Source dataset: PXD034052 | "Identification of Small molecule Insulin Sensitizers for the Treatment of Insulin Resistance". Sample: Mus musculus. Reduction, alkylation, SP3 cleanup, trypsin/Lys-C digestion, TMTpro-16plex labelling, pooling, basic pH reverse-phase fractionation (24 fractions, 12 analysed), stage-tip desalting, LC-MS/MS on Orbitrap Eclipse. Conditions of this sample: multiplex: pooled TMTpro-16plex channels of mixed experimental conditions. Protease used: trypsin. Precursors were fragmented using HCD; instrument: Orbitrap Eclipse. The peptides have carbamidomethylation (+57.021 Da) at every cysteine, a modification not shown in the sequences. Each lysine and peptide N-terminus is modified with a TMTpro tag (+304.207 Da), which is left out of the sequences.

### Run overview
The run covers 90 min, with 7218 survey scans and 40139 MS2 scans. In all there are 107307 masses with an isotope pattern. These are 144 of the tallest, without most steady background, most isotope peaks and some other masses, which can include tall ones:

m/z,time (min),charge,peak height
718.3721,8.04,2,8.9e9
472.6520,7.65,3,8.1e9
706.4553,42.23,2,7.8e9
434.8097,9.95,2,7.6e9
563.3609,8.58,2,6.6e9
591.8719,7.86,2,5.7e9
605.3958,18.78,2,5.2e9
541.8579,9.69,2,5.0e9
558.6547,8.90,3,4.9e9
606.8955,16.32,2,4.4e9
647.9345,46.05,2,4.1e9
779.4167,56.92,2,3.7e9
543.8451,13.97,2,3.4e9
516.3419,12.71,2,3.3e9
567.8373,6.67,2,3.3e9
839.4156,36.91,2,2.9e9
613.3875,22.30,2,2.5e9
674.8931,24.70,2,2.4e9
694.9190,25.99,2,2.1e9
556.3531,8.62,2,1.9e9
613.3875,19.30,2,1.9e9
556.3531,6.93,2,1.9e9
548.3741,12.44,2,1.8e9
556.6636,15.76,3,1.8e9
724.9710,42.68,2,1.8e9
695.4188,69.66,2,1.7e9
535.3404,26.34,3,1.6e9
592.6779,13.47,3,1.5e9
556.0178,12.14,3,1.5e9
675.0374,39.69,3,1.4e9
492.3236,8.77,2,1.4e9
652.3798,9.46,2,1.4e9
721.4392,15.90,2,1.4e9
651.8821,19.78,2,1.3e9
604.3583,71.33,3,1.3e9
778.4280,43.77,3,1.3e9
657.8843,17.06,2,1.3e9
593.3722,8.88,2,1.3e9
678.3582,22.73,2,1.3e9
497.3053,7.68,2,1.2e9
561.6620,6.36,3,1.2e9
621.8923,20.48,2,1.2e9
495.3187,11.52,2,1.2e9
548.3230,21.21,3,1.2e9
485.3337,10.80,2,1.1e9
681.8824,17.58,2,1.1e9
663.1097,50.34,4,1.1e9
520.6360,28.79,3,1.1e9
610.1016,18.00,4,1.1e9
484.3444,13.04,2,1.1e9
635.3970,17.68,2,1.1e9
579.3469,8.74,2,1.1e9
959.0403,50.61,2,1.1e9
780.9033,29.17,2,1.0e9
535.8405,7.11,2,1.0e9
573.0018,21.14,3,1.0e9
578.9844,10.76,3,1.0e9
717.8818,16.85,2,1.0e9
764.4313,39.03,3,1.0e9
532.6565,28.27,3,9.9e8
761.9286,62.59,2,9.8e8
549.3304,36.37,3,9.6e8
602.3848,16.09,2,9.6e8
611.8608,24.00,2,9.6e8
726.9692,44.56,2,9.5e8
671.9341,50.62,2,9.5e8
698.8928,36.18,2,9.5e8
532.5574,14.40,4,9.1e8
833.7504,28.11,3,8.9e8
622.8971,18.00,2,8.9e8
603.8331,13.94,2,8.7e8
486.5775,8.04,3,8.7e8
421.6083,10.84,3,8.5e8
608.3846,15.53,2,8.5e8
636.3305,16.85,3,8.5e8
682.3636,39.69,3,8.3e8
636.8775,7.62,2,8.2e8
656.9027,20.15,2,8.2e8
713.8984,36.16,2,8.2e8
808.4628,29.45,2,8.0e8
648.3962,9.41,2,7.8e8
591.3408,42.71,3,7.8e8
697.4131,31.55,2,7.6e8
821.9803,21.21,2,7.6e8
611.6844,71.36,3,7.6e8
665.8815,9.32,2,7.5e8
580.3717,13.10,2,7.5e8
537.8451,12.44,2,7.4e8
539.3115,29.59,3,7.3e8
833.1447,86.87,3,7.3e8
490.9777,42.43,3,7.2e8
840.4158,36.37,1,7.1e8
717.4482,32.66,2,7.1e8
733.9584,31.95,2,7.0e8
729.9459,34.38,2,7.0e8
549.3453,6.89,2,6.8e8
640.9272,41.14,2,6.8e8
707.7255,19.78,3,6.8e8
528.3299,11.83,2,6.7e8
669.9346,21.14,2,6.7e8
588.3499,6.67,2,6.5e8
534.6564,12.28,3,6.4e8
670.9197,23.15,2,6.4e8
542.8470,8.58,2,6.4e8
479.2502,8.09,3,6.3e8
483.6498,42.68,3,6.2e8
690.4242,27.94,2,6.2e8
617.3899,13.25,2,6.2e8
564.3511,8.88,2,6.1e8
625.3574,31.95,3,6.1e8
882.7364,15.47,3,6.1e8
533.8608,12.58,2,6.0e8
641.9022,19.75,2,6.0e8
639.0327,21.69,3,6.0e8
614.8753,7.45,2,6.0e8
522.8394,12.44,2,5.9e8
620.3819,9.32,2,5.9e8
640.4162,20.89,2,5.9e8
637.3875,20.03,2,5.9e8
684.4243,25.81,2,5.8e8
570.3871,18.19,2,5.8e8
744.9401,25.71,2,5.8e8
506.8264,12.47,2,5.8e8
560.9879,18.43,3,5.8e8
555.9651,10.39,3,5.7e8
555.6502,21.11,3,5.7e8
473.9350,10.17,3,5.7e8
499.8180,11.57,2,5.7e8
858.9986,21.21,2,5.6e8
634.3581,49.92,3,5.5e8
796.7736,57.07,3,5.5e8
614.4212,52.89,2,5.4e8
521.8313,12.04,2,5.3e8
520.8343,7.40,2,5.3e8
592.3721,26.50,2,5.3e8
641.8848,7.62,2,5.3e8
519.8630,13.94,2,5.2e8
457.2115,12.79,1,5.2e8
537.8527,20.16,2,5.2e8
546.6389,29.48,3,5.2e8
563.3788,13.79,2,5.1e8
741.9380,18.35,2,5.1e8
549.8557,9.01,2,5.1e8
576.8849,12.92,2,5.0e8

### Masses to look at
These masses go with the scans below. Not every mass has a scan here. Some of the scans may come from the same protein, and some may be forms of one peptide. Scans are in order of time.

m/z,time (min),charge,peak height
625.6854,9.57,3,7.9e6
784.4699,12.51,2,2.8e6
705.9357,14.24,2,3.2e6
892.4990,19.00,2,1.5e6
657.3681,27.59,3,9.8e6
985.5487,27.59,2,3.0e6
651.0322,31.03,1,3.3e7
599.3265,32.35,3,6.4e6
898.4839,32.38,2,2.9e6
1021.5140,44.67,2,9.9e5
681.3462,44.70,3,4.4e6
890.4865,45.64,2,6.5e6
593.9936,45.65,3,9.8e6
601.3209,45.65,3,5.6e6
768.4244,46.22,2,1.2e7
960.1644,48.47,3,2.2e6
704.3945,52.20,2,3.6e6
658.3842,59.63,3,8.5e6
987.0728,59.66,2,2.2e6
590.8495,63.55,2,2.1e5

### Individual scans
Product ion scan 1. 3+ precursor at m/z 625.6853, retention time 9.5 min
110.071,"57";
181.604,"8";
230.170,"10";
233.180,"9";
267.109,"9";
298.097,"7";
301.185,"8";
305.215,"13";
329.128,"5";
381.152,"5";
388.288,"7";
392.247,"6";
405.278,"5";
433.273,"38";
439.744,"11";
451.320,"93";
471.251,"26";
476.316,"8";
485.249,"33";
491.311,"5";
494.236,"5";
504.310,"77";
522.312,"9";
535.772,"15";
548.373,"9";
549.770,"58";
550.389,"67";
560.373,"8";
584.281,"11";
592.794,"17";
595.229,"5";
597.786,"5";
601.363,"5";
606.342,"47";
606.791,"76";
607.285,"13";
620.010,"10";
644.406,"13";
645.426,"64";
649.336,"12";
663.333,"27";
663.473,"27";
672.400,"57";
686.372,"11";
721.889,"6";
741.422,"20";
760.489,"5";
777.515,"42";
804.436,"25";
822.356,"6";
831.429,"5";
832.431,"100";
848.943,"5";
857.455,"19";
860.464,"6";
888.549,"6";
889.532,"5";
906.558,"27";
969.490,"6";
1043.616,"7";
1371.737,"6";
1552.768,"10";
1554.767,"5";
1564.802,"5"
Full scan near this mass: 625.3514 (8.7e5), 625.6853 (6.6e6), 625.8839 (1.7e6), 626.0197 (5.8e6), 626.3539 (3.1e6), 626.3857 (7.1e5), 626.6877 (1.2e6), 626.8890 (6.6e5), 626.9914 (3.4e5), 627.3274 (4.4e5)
ID: QAPACHENLVK (99%)
Fragment matches: 110.071: Imm-H, 267.109: int. HE, 298.097: int. CH, 305.215: cleaved tag, 329.128: int. PAC, 381.152: int. HEN, 405.278: a1+, 433.273: b1+, 451.320: y1+, 476.316: a2+, 485.249: b6++, 494.236: int. HENL, 504.310: b2+, 522.312: y6++, 549.770: b7++, 550.389: y2+, 595.229: int. PACHE, 597.786: b8-H2O++, 601.363: b3+, 606.791: b8++, 620.010: prec-NH3+++, 644.406: a4+, 663.333: b9++, 663.473: y3+, 672.400: b4+, 686.372: y9++, 721.889: y10++, 760.489: y4-NH3+, 777.515: y4+, 804.436: a5+, 832.431: b5+, 888.549: y5-H2O+, 889.532: y5-NH3+, 906.558: y5+, 969.490: b6+, 1043.616: y6+, 1371.737: y9+

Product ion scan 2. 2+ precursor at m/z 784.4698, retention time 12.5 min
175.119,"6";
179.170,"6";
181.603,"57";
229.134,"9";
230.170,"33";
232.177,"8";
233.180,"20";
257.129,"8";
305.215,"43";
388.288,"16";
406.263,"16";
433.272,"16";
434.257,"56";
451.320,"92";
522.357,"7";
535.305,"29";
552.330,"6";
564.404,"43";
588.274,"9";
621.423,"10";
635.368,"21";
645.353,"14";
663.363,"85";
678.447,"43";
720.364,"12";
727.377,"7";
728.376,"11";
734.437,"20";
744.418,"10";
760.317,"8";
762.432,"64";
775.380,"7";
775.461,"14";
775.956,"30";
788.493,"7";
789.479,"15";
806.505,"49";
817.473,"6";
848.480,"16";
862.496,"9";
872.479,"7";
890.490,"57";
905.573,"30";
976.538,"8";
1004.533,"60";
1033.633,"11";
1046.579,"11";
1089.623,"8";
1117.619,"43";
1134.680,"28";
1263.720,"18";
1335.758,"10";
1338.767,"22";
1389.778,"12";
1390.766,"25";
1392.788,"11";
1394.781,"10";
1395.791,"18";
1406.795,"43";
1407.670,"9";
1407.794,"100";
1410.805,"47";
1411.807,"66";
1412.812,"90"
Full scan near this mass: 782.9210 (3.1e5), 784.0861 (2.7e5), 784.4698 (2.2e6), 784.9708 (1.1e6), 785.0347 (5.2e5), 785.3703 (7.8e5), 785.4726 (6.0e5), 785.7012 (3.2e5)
ID: ETQVQNLK (99%)
Fragment matches: 305.215: cleaved tag, 406.263: a1+, 434.257: b1+, 451.320: y1+, 535.305: b2+, 564.404: y2+, 635.368: a3+, 645.353: b3-H2O+, 663.363: b3+, 678.447: y3+, 734.437: a4+, 744.418: b4-H2O+, 762.432: b4+, 775.461: prec-H2O++, 775.956: prec-NH3++, 788.493: y4-H2O+, 789.479: y4-NH3+, 806.505: y4+, 862.496: a5+, 872.479: b5-H2O+, 890.490: b5+, 905.573: y5+, 976.538: a6+, 1004.533: b6+, 1033.633: y6+, 1089.623: a7+, 1117.619: b7+, 1134.680: y7+

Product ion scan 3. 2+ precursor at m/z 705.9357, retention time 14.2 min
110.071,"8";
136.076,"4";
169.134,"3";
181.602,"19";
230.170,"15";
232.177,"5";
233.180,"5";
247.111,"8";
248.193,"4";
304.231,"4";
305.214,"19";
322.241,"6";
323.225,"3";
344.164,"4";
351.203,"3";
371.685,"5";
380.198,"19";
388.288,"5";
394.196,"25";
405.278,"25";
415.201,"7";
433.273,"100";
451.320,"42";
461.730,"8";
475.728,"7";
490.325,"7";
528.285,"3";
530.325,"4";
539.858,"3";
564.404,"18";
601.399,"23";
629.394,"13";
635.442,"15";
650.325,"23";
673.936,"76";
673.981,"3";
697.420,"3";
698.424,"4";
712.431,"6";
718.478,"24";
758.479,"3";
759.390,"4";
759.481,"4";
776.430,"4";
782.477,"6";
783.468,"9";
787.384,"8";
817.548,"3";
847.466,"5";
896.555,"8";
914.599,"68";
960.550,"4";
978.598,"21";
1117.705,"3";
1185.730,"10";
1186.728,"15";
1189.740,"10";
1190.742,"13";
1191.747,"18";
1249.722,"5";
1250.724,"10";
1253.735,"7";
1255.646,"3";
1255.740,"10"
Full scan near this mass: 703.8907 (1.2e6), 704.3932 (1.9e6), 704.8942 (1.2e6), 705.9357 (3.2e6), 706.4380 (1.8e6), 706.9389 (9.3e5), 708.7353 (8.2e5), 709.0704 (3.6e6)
ID: QPVM(+15.99)AIK (99%)
Fragment matches: 305.214: cleaved tag, 344.164: int. PVM(+15.99), 405.278: a1+, 415.201: int. PVM(+15.99)A, 433.273: b1+, 451.320: y1+, 528.285: int. PVM(+15.99)AI, 530.325: b2+, 564.404: y2+, 601.399: a3+, 629.394: b3+, 635.442: y3+, 673.936: prec-CH4SO++, 697.420: prec-NH3++, 712.431: b4-CH4SO+, 718.478: y4-CH4SO+, 776.430: b4+, 782.477: y4+, 783.468: b5-CH4SO+, 817.548: y5-CH4SO+, 847.466: b5+, 896.555: b6-CH4SO+, 914.599: y6-CH4SO+, 960.550: b6+, 978.598: y6+

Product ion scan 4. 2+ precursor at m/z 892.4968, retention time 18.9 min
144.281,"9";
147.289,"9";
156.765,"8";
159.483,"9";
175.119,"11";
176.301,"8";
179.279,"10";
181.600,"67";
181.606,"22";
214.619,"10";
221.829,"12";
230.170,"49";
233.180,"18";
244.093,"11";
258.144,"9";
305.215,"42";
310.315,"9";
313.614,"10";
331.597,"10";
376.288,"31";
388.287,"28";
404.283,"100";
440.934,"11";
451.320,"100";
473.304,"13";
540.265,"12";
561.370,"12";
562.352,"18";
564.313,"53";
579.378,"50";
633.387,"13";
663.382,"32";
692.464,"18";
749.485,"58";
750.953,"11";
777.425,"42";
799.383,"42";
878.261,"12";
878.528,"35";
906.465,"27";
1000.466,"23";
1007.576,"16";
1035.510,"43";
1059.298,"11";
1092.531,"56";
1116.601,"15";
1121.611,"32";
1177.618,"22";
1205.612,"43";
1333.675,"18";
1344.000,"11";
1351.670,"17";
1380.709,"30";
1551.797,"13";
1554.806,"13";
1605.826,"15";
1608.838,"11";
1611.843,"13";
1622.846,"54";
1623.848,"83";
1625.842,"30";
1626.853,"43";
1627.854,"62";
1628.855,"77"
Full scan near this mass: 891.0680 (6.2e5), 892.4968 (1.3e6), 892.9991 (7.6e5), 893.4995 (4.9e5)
ID: VCVNEEGIQK (99%)
Fragment matches: 244.093: int. NE, 305.215: cleaved tag, 376.288: a1+, 404.283: b1+, 451.320: y1+, 561.370: y2-H2O+, 562.352: y2-NH3+, 564.313: b2+, 579.378: y2+, 663.382: b3+, 692.464: y3+, 749.485: y4+, 777.425: b4+, 878.528: y5+, 906.465: b5+, 1007.576: y6+, 1035.510: b6+, 1092.531: b7+, 1121.611: y7+, 1177.618: a8+, 1205.612: b8+, 1333.675: b9+, 1380.709: y9+

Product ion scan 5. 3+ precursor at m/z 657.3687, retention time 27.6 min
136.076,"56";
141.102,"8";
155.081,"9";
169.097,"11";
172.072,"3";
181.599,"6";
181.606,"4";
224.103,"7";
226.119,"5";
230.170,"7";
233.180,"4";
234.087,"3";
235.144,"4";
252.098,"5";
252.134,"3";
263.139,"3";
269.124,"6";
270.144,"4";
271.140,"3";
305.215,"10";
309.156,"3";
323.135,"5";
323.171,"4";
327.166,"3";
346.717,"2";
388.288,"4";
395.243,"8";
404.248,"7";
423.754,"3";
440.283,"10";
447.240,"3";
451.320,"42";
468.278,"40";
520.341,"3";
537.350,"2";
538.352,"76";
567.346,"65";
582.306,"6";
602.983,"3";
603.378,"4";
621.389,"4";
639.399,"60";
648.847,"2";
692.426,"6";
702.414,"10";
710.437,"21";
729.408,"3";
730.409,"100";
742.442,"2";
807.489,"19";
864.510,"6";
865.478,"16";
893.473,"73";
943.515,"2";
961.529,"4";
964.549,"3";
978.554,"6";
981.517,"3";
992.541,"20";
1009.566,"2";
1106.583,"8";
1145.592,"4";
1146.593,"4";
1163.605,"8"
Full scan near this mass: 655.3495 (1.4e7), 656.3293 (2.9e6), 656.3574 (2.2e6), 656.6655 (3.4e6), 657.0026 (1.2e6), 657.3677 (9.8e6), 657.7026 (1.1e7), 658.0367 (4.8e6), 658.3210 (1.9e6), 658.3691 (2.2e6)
ID: YVYYVNGPATSK (99%)
Fragment matches: 136.076: Imm-Y, 141.102: int. PA-CO, 155.081: int. GP, 169.097: int. PA, 172.072: int. NG, 226.119: int. GPA, 235.144: int. VY-CO, 252.134: int. PAT-H2O, 263.139: int. VY, 269.124: int. NGP, 270.144: int. PAT, 271.140: int. VNG, 305.215: cleaved tag, 327.166: int. GPAT, 346.717: y4-H2O++, 395.243: y5-H2O++, 404.248: y5++, 423.754: y6-H2O++, 440.283: a1+, 451.320: y1+, 468.278: b1+, 520.341: y2-H2O+, 538.352: y2+, 567.346: b2+, 621.389: y3-H2O+, 639.399: y3+, 692.426: y4-H2O+, 702.414: a3+, 710.437: y4+, 730.409: b3+, 807.489: y5+, 864.510: y6+, 865.478: a4+, 893.473: b4+, 961.529: y7-NH3+, 964.549: a5+, 978.554: y7+, 992.541: b5+, 1106.583: b6+, 1145.592: b7-H2O+, 1146.593: b7-H2O+ isotope, 1163.605: b7+

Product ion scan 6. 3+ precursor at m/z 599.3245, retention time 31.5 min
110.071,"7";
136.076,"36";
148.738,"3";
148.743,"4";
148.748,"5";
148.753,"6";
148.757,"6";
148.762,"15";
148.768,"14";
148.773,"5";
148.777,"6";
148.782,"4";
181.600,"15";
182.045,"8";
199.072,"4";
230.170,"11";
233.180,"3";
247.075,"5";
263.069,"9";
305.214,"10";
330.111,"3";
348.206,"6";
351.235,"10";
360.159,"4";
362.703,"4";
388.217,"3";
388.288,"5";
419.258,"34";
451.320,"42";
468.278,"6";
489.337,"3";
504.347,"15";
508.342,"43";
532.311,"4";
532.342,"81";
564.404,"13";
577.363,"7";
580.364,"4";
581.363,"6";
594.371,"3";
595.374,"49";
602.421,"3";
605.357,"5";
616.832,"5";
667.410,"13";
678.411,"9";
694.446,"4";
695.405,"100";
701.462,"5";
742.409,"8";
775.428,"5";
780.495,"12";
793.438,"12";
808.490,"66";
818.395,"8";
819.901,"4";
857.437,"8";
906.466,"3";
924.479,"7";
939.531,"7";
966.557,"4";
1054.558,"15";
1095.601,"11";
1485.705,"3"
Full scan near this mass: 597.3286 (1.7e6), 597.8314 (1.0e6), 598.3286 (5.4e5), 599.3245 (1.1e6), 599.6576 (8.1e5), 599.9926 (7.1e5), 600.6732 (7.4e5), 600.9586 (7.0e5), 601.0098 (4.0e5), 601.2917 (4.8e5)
ID: NIYLMDM(+15.99)SGK (99%)
Fragment matches: 136.076: Imm-Y, 247.075: int. MD, 263.069: int. DM(+15.99), 305.214: cleaved tag, 360.159: int. LMD, 362.703: y4-H2O++, 419.258: b1+, 451.320: y1+, 504.347: a2+, 508.342: y2+, 532.342: b2+, 577.363: y3-H2O+, 595.374: y3+, 667.410: a3+, 678.411: y4-CH4SO+, 695.405: b3+, 742.409: y4+, 780.495: a4+, 793.438: y5-CH4SO+, 808.490: b4+, 857.437: y5+, 924.479: y6-CH4SO+, 939.531: b5+, 1054.558: b6+

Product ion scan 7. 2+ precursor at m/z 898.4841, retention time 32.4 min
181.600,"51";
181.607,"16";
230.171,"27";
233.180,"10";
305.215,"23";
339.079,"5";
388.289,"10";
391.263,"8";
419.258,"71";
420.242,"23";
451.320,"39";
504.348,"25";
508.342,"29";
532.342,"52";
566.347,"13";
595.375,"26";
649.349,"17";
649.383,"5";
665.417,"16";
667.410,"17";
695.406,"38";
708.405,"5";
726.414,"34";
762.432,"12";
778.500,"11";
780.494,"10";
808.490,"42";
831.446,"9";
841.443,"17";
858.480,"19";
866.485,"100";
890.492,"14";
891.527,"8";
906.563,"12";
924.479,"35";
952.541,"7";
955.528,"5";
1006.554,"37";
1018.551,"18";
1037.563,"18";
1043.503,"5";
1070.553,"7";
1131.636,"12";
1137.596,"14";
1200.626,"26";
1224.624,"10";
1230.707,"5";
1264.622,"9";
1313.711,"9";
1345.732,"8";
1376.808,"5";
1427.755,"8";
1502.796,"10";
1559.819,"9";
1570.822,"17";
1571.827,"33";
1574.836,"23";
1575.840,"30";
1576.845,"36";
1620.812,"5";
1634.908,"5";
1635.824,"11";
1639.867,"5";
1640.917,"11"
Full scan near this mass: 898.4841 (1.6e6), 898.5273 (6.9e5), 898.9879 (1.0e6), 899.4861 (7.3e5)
Same neutral mass as scan 6, in a different charge state. A modification may sit on another residue here, which would move the fragments between the two sites. Shared peaks include scan 6's b1+, b2+, b3+, b4+, y1+, y2+ and y3+.
ID: NIYLM(+15.99)DMSGK (99%)
Fragment matches: 305.215: cleaved tag, 391.263: a1+, 419.258: b1+, 451.320: y1+, 504.348: a2+, 508.342: y2+, 532.342: b2+, 595.375: y3+, 667.410: a3+, 695.406: b3+, 708.405: y4-H2O+, 726.414: y4+, 780.494: a4+, 808.490: b4+, 841.443: y5+, 866.485: prec-CH4SO++, 891.527: b5-CH4SO+, 924.479: y6-CH4SO+, 955.528: b5+, 1006.554: b6-CH4SO+, 1037.563: y7-CH4SO+, 1070.553: b6+, 1137.596: b7-CH4SO+, 1200.626: y8-CH4SO+, 1224.624: b8-CH4SO+, 1264.622: y8+, 1313.711: y9-CH4SO+

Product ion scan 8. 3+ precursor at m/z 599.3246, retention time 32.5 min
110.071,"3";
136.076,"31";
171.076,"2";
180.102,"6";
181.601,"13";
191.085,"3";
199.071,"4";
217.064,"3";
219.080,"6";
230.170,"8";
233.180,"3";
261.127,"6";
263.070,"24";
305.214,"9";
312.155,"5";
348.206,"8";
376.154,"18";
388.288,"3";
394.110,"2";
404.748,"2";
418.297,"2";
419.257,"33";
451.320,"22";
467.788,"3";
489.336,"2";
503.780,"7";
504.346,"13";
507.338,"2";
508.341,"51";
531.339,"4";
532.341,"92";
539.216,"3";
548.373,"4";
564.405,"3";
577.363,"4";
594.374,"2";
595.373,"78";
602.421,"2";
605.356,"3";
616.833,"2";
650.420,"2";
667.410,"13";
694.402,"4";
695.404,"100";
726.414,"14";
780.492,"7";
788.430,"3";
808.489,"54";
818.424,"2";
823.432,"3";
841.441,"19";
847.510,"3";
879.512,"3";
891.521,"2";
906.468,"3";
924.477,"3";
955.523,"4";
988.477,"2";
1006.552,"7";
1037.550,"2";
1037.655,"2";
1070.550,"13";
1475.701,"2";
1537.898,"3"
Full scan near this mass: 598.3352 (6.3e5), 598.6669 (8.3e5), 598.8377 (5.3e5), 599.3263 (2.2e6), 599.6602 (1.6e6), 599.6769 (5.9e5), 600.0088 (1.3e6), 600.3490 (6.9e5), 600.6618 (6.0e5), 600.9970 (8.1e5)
Same precursor as scan 6. A modification may sit on another residue here, which would move the fragments between the two sites. The peaks in common include that scan's b1+, b2+, b3+, b4+, y1+, y2+ and y3+.
ID: NIYLM(+15.99)DMSGK (99%)
Fragment matches: 136.076: Imm-Y, 191.085: int. MS-CO, 219.080: int. MS, 261.127: int. LM(+15.99), 263.070: int. M(+15.99)D, 305.214: cleaved tag, 376.154: int. LM(+15.99)D, 394.110: int. M(+15.99)DM, 419.257: b1+, 451.320: y1+, 504.346: a2+, 508.341: y2+, 532.341: b2+, 539.216: int. YLM(+15.99)D, 577.363: y3-H2O+, 595.373: y3+, 667.410: a3+, 695.404: b3+, 726.414: y4+, 780.492: a4+, 808.489: b4+, 823.432: y5-H2O+, 841.441: y5+, 891.521: b5-CH4SO+, 924.477: y6-CH4SO+, 955.523: b5+, 988.477: y6+, 1006.552: b6-CH4SO+, 1070.550: b6+

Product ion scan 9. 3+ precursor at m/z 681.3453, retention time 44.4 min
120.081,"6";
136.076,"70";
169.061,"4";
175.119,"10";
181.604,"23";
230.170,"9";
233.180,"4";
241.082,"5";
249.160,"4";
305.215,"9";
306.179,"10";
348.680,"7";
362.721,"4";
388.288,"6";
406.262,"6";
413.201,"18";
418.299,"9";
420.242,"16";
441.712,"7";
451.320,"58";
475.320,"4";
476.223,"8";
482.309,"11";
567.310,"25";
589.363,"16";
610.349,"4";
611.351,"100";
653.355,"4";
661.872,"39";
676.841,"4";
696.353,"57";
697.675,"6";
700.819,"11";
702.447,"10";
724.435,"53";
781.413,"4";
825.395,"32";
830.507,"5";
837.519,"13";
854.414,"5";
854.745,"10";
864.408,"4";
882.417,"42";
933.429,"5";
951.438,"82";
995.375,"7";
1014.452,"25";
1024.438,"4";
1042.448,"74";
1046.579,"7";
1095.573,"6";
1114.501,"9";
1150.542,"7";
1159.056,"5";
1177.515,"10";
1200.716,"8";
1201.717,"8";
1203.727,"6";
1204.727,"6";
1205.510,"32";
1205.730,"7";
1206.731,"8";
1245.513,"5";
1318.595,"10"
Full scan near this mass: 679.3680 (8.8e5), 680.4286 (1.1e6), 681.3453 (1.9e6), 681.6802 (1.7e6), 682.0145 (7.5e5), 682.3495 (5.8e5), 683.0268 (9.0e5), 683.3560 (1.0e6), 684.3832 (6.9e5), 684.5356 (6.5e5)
ID: DFEEGCYLLCK (99%)
Fragment matches: 120.081: Imm-F, 136.076: Imm-Y, 305.215: cleaved tag, 306.179: y2++, 362.721: y3++, 420.242: b1+, 451.320: y1+, 567.310: b2+, 611.351: y2+, 696.353: b3+, 724.435: y3+, 825.395: b4+, 837.519: y4+, 864.408: b5-H2O+, 882.417: b5+, 1014.452: a6+, 1024.438: b6-H2O+, 1042.448: b6+, 1177.515: a7+, 1205.510: b7+, 1318.595: b8+

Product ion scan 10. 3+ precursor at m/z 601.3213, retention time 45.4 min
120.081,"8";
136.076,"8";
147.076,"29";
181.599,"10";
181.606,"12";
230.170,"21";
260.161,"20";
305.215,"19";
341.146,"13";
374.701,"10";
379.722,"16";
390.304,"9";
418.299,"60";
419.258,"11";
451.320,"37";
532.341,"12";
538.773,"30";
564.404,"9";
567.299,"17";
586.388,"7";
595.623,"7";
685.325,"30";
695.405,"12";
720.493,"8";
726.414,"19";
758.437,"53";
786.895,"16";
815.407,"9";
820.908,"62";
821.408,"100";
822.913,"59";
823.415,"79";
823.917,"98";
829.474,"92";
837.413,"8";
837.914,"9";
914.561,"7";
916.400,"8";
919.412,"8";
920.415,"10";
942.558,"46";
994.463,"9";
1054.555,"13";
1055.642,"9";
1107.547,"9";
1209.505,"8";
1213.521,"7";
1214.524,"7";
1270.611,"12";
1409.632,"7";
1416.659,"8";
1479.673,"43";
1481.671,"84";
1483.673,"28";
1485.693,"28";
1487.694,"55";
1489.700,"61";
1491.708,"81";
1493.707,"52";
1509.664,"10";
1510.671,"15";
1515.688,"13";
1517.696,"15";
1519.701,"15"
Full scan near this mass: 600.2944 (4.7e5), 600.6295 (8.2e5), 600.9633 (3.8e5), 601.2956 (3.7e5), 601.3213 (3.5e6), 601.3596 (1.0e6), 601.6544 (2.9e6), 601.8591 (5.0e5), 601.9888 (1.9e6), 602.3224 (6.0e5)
ID: NIYLMDMSGK plus a sodium ion in place of a proton (+21.982 Da), site not determined (40%)
Fragment matches: 136.076: Imm-Y, 305.215: cleaved tag, 419.258: b1+, 451.320: y1+, 532.341: b2+, 695.405: b3+, 726.414: y4+, 994.463: y6+, 1107.547: y7+, 1270.611: y8+

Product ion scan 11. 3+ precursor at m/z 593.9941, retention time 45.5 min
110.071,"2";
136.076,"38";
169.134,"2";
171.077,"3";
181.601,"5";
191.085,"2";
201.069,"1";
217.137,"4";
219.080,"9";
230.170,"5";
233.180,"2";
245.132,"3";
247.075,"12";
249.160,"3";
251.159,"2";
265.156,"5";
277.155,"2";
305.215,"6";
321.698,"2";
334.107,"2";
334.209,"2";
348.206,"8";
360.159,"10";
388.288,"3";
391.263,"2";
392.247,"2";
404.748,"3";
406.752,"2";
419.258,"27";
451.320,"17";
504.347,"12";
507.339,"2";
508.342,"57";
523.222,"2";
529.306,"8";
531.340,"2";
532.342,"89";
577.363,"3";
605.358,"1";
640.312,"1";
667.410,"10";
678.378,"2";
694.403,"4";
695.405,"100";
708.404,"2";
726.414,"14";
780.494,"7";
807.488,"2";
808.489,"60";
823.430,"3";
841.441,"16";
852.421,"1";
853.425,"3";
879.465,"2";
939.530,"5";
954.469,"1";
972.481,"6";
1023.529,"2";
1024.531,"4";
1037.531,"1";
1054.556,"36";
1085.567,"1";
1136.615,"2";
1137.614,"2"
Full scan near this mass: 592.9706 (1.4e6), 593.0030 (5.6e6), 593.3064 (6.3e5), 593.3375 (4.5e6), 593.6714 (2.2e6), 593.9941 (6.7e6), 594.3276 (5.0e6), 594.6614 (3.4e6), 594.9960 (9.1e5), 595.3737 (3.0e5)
Against scan 6, the neutral mass is about 15.99 Da lighter. Shared peaks include scan 6's b1+, b2+, b3+, b4+, b5+, b6+, y1+ and y2+. Shifted by that mass: that scan's y4+ to 726.414, y5+ to 841.441.
ID: NIYLMDMSGK (99%)
Fragment matches: 136.076: Imm-Y, 191.085: int. MS-CO, 201.069: int. MS-H2O, 217.137: int. LM-CO, 219.080: int. MS, 245.132: int. LM, 247.075: int. MD, 249.160: int. IY-CO, 277.155: int. IY, 305.215: cleaved tag, 334.107: int. DMS, 360.159: int. LMD, 391.263: a1+, 419.258: b1+, 451.320: y1+, 504.347: a2+, 508.342: y2+, 523.222: int. YLMD, 532.342: b2+, 577.363: y3-H2O+, 667.410: a3+, 678.378: b3-NH3+, 695.405: b3+, 708.404: y4-H2O+, 726.414: y4+, 780.494: a4+, 808.489: b4+, 823.430: y5-H2O+, 841.441: y5+, 939.530: b5+, 954.469: y6-H2O+, 972.481: y6+, 1037.531: b6-NH3+, 1054.556: b6+, 1085.567: y7+

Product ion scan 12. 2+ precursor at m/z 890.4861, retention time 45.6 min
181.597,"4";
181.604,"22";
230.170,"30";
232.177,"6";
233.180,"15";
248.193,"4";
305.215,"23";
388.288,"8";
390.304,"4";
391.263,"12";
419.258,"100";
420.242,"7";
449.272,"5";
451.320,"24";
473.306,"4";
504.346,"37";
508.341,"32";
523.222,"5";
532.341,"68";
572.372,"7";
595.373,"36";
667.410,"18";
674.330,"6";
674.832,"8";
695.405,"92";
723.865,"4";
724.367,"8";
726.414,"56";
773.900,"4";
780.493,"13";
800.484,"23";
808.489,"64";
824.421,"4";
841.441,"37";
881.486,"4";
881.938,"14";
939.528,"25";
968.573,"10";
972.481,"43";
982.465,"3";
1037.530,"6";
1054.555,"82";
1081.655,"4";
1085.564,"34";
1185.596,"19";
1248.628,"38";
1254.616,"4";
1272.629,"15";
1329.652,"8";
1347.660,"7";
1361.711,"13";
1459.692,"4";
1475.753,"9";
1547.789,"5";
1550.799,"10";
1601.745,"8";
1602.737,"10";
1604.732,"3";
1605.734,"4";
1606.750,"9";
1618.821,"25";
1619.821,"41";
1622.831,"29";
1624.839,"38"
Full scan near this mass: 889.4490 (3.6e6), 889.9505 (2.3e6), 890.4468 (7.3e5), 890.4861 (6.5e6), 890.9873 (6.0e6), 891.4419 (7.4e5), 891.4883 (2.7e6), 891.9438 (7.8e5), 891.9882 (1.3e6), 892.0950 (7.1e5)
Same neutral mass as scan 11, at another charge and at about the same time. Shared peaks include that scan's b5+, b6+, y1+, y2+, y4+, y5+, y6+ and y7+.
ID: NIYLMDMSGK (99%)
Fragment matches: 305.215: cleaved tag, 391.263: a1+, 419.258: b1+, 451.320: y1+, 504.346: a2+, 508.341: y2+, 523.222: int. YLMD, 532.341: b2+, 595.373: y3+, 667.410: a3+, 695.405: b3+, 726.414: y4+, 780.493: a4+, 808.489: b4+, 824.421: y5-NH3+, 841.441: y5+, 881.486: prec-H2O++, 939.528: b5+, 972.481: y6+, 1037.530: b6-NH3+, 1054.555: b6+, 1085.564: y7+, 1185.596: b7+, 1248.628: y8+, 1254.616: b8-H2O+, 1272.629: b8+, 1329.652: b9+, 1361.711: y9+

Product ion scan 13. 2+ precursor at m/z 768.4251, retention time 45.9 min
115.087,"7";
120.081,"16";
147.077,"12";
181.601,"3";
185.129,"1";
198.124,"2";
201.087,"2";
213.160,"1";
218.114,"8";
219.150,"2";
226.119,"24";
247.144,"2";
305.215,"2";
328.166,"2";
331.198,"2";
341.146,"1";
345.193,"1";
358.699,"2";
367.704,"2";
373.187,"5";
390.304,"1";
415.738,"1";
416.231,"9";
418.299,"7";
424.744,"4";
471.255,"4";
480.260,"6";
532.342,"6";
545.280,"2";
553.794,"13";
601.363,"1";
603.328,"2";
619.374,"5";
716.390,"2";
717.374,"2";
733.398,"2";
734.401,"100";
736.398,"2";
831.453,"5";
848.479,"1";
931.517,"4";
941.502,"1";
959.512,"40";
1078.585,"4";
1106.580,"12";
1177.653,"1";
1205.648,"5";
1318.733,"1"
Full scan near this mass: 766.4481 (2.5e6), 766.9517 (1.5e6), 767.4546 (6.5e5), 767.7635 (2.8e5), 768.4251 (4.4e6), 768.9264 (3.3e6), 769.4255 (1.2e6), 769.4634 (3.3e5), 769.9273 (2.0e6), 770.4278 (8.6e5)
ID: LNSDPQFVLAQ (99%)
Fragment matches: 120.081: Imm-F, 147.077: y1+, 185.129: int. LA, 198.124: int. PQ-CO, 201.087: y2-NH3+, 213.160: int. VL, 218.114: y2+, 219.150: int. FV-CO, 226.119: int. PQ, 247.144: int. FV, 305.215: cleaved tag, 331.198: y3+, 341.146: int. DPQ, 373.187: int. PQF, 390.304: a1+, 418.299: b1+, 532.342: b2+, 601.363: b3-H2O+, 619.374: b3+, 716.390: b4-H2O+, 717.374: b4-NH3+, 734.401: b4+, 831.453: b5+, 931.517: a6+, 941.502: b6-H2O+, 959.512: b6+, 1078.585: a7+, 1106.580: b7+, 1177.653: a8+, 1205.648: b8+, 1318.733: b9+

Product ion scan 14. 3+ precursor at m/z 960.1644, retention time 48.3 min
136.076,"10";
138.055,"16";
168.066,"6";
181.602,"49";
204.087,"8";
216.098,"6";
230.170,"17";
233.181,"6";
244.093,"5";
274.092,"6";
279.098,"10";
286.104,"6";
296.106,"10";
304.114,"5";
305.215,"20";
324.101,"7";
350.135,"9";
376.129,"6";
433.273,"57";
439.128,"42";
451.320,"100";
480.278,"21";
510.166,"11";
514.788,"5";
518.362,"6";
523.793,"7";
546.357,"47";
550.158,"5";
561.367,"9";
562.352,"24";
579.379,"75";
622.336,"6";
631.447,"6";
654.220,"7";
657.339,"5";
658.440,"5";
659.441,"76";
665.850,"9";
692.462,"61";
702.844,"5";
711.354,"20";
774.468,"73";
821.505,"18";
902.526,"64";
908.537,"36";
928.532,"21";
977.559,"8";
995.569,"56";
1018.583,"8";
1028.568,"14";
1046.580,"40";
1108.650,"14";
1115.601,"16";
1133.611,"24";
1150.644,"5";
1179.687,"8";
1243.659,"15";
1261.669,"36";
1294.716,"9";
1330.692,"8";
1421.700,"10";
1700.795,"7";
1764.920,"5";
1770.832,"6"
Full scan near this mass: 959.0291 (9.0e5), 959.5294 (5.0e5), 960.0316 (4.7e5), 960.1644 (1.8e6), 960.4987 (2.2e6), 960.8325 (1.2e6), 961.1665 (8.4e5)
ID: QLLDQGSSQCYDALSSELQK (99%)
Fragment matches: 136.076: Imm-Y, 216.098: int. SQ, 244.093: int. DQ, 279.098: int. YD, 286.104: int. SSE-H2O, 296.106: int. CY-CO, 304.114: int. SSE, 305.215: cleaved tag, 324.101: int. CY, 350.135: int. YDA, 376.129: int. SQC, 433.273: b1+, 439.128: int. CYD, 451.320: y1+, 510.166: int. CYDA, 518.362: a2+, 546.357: b2+, 561.367: y2-H2O+, 562.352: y2-NH3+, 579.379: y2+, 631.447: a3+, 659.441: b3+, 692.462: y3+, 774.468: b4+, 821.505: y4+, 902.526: b5+, 908.537: y5+, 977.559: y6-H2O+, 995.569: y6+, 1018.583: a7+, 1028.568: b7-H2O+, 1046.580: b7+, 1108.650: y7+, 1115.601: b8-H2O+, 1133.611: b8+, 1179.687: y8+, 1243.659: b9-H2O+, 1261.669: b9+, 1294.716: y9+, 1421.700: b10+, 1770.832: b13+

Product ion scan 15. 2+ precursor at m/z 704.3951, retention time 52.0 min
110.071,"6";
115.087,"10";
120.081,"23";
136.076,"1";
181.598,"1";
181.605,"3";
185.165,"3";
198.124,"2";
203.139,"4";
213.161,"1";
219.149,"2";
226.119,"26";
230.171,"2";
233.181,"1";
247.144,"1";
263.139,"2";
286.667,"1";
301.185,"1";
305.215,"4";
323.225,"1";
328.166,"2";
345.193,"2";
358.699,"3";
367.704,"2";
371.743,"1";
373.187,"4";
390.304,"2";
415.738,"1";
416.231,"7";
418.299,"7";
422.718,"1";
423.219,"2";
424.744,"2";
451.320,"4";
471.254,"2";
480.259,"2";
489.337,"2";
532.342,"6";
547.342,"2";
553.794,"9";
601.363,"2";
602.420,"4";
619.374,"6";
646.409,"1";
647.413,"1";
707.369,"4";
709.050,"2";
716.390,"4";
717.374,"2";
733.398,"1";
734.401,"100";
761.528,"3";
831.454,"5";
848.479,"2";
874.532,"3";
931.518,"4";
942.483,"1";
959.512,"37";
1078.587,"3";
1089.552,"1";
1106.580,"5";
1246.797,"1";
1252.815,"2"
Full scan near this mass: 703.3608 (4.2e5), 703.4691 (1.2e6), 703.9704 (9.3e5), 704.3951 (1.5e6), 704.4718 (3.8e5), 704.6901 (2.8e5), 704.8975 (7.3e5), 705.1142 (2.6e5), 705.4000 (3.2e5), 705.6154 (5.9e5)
Against scan 13, the neutral mass is about 128.06 Da lighter. Recurring here: scan 13's b1+, b2+, b3+, b4+, b5+, b6+ and b7+. Shifted by that mass: that scan's y3+ to 203.139 (y2+ here).
ID: LNSDPQFVLA (99%)
Fragment matches: 120.081: Imm-F, 185.165: int. VL-CO, 198.124: int. PQ-CO, 203.139: y2+, 213.161: int. VL, 219.149: int. FV-CO, 226.119: int. PQ, 247.144: int. FV, 305.215: cleaved tag, 373.187: int. PQF, 390.304: a1+, 418.299: b1+, 532.342: b2+, 601.363: b3-H2O+, 619.374: b3+, 716.390: b4-H2O+, 717.374: b4-NH3+, 734.401: b4+, 831.454: b5+, 931.518: a6+, 942.483: b6-NH3+, 959.512: b6+, 1078.587: a7+, 1089.552: b7-NH3+, 1106.580: b7+

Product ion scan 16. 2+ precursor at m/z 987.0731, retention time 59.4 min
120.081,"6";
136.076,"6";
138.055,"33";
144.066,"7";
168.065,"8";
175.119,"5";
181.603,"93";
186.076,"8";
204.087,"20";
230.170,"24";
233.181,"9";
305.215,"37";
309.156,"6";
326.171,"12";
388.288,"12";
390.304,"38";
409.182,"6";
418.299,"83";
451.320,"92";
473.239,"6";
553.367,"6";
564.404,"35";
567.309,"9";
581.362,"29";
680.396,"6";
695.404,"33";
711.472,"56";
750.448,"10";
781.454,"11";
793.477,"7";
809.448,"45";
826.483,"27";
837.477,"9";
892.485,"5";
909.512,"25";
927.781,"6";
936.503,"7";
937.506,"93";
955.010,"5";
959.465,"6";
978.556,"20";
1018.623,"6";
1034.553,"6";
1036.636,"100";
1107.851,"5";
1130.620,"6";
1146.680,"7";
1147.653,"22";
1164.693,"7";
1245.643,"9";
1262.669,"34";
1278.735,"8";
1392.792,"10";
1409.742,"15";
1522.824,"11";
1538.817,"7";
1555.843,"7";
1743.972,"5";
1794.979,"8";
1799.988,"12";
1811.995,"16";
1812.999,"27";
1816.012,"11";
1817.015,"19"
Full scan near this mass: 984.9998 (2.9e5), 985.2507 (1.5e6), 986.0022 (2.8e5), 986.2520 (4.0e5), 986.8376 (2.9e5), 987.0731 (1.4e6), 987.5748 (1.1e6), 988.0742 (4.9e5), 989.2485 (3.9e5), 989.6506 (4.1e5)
ID: LYNNQPIDFLK (99%)
Fragment matches: 120.081: Imm-F, 136.076: Imm-Y, 305.215: cleaved tag, 326.171: int. PID, 390.304: a1+, 418.299: b1+, 451.320: y1+, 473.239: int. PIDF, 553.367: a2+, 564.404: y2+, 581.362: b2+, 695.404: b3+, 711.472: y3+, 781.454: a4+, 809.448: b4+, 909.512: a5+, 937.506: b5+, 978.556: prec-NH3++, 1018.623: y6-H2O+, 1034.553: b6+, 1036.636: y6+, 1130.620: b7-NH3+, 1146.680: y7-H2O+, 1147.653: b7+, 1164.693: y7+, 1245.643: b8-NH3+, 1262.669: b8+, 1278.735: y8+, 1392.792: y9+, 1409.742: b9+, 1522.824: b10+, 1538.817: y10-NH3+, 1555.843: y10+

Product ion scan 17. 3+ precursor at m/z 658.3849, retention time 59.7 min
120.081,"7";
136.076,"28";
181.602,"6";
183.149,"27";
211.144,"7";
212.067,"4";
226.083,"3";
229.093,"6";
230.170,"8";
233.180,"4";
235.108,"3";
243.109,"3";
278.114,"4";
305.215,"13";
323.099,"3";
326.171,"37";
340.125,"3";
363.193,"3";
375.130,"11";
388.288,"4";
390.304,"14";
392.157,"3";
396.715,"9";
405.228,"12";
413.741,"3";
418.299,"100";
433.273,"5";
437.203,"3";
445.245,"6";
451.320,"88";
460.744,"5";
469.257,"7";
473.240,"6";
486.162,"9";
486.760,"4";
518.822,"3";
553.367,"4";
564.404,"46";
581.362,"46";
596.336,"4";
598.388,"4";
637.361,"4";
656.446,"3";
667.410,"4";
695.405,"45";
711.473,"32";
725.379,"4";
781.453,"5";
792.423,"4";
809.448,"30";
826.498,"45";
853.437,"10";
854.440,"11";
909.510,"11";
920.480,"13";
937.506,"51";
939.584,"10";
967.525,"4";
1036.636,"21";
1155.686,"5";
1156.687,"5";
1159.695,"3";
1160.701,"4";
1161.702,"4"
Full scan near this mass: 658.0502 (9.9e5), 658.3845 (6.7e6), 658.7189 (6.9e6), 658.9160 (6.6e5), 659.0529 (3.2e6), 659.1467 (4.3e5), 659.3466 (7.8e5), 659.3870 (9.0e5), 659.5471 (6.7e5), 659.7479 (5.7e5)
The same neutral mass as scan 16, at another charge and at about the same time. Recurring here: scan 16's b2+, b3+, b4+, b5+, y1+, y2+, y3+ and y6+.
ID: LYNNQPIDFLK (99%)
Fragment matches: 120.081: Imm-F, 136.076: Imm-Y, 183.149: int. PI-CO, 211.144: int. PI, 229.093: int. NN, 243.109: int. NQ, 278.114: int. YN, 305.215: cleaved tag, 326.171: int. PID, 390.304: a1+, 392.157: int. YNN, 418.299: b1+, 451.320: y1+, 473.240: int. PIDF, 518.822: y6++, 553.367: a2+, 564.404: y2+, 581.362: b2+, 667.410: a3+, 695.405: b3+, 711.473: y3+, 781.453: a4+, 792.423: b4-NH3+, 809.448: b4+, 826.498: y4+, 909.510: a5+, 920.480: b5-NH3+, 937.506: b5+, 939.584: y5+, 1036.636: y6+

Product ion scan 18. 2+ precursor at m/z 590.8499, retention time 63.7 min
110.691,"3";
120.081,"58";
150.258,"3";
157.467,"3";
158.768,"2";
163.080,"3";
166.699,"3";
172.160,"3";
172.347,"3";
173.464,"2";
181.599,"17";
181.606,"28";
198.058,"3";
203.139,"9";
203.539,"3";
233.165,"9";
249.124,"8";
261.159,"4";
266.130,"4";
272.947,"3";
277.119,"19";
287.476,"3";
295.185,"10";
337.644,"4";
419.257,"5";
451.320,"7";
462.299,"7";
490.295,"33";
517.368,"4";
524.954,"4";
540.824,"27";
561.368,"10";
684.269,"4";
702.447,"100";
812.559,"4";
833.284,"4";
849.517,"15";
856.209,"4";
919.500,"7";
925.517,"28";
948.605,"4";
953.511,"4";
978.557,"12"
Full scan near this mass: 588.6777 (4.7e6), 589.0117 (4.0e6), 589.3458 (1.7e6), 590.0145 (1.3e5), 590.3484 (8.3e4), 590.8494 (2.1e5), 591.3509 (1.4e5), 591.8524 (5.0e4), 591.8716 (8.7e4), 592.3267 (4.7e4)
ID: NAVLFEAI (95%)
Fragment matches: 120.081: Imm-F, 203.139: y2+, 233.165: int. LF-CO, 249.124: int. FE-CO, 261.159: int. LF, 277.119: int. FE, 419.257: b1+, 462.299: a2+, 490.295: b2+, 561.368: a3+, 702.447: b4+, 849.517: b5+, 978.557: b6+

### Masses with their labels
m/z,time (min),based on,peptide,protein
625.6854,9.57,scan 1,QAPACHENLVK,Ap2a2
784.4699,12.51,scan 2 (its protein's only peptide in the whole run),ETQVQNLK,Trip11 (rests on one peptide)
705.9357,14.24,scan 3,QPVM(+15.99)AIK,Rpa1
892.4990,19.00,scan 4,VCVNEEGIQK,Gnpat
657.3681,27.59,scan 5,YVYYVNGPATSK,Gnpat
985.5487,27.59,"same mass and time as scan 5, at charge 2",YVYYVNGPATSK,Gnpat
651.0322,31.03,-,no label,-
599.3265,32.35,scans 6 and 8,NIYLM(+15.99)DMSGK,Rpa1
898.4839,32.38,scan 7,NIYLM(+15.99)DMSGK,Rpa1
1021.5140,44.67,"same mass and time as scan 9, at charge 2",DFEEGCYLLCK,Gnpat
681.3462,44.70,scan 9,DFEEGCYLLCK,Gnpat
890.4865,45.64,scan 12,NIYLMDMSGK,Rpa1
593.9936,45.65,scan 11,NIYLMDMSGK,Rpa1
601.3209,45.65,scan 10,"NIYLMDMSGK and a sodium ion in place of a proton (+21.982 Da), position not fixed by the fragments (only a guess)","Rpa1, if the peptide is right"
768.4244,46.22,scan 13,LNSDPQFVLAQ,Blmh
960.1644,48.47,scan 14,QLLDQGSSQCYDALSSELQK,Gnpat
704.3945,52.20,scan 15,LNSDPQFVLA,Blmh
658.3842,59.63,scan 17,LYNNQPIDFLK,Blmh
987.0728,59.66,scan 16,LYNNQPIDFLK,Blmh
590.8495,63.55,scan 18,NAVLFEAI,Ap2a2

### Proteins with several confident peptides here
- Scans 1 and 18: 2 peptides of AP-2 complex subunit alpha-2 (Ap2a2, P17427). These scans cover residues 306-313 and 487-497 of its 938 residues.
- Scans 3, 6, 7, 8, 11 and 12: 2 peptides of Replication protein A 70 kDa DNA-binding subunit (Rpa1, Q8VEE4). These scans cover residues 354-363 and 382-388 of its 623 residues. Scan 10 may belong here too.
- Scans 4, 5, 9 and 14: 4 peptides of Dihydroxyacetone phosphate acyltransferase (Gnpat, P98192). These scans cover residues 136-145, 534-544, 608-627 and 648-659 of its 678 residues.
- Scans 13, 15, 16 and 17: 3 peptides of Bleomycin hydrolase (Blmh, Q8R016). These scans cover residues 18-28 and 299-309 of its 455 residues.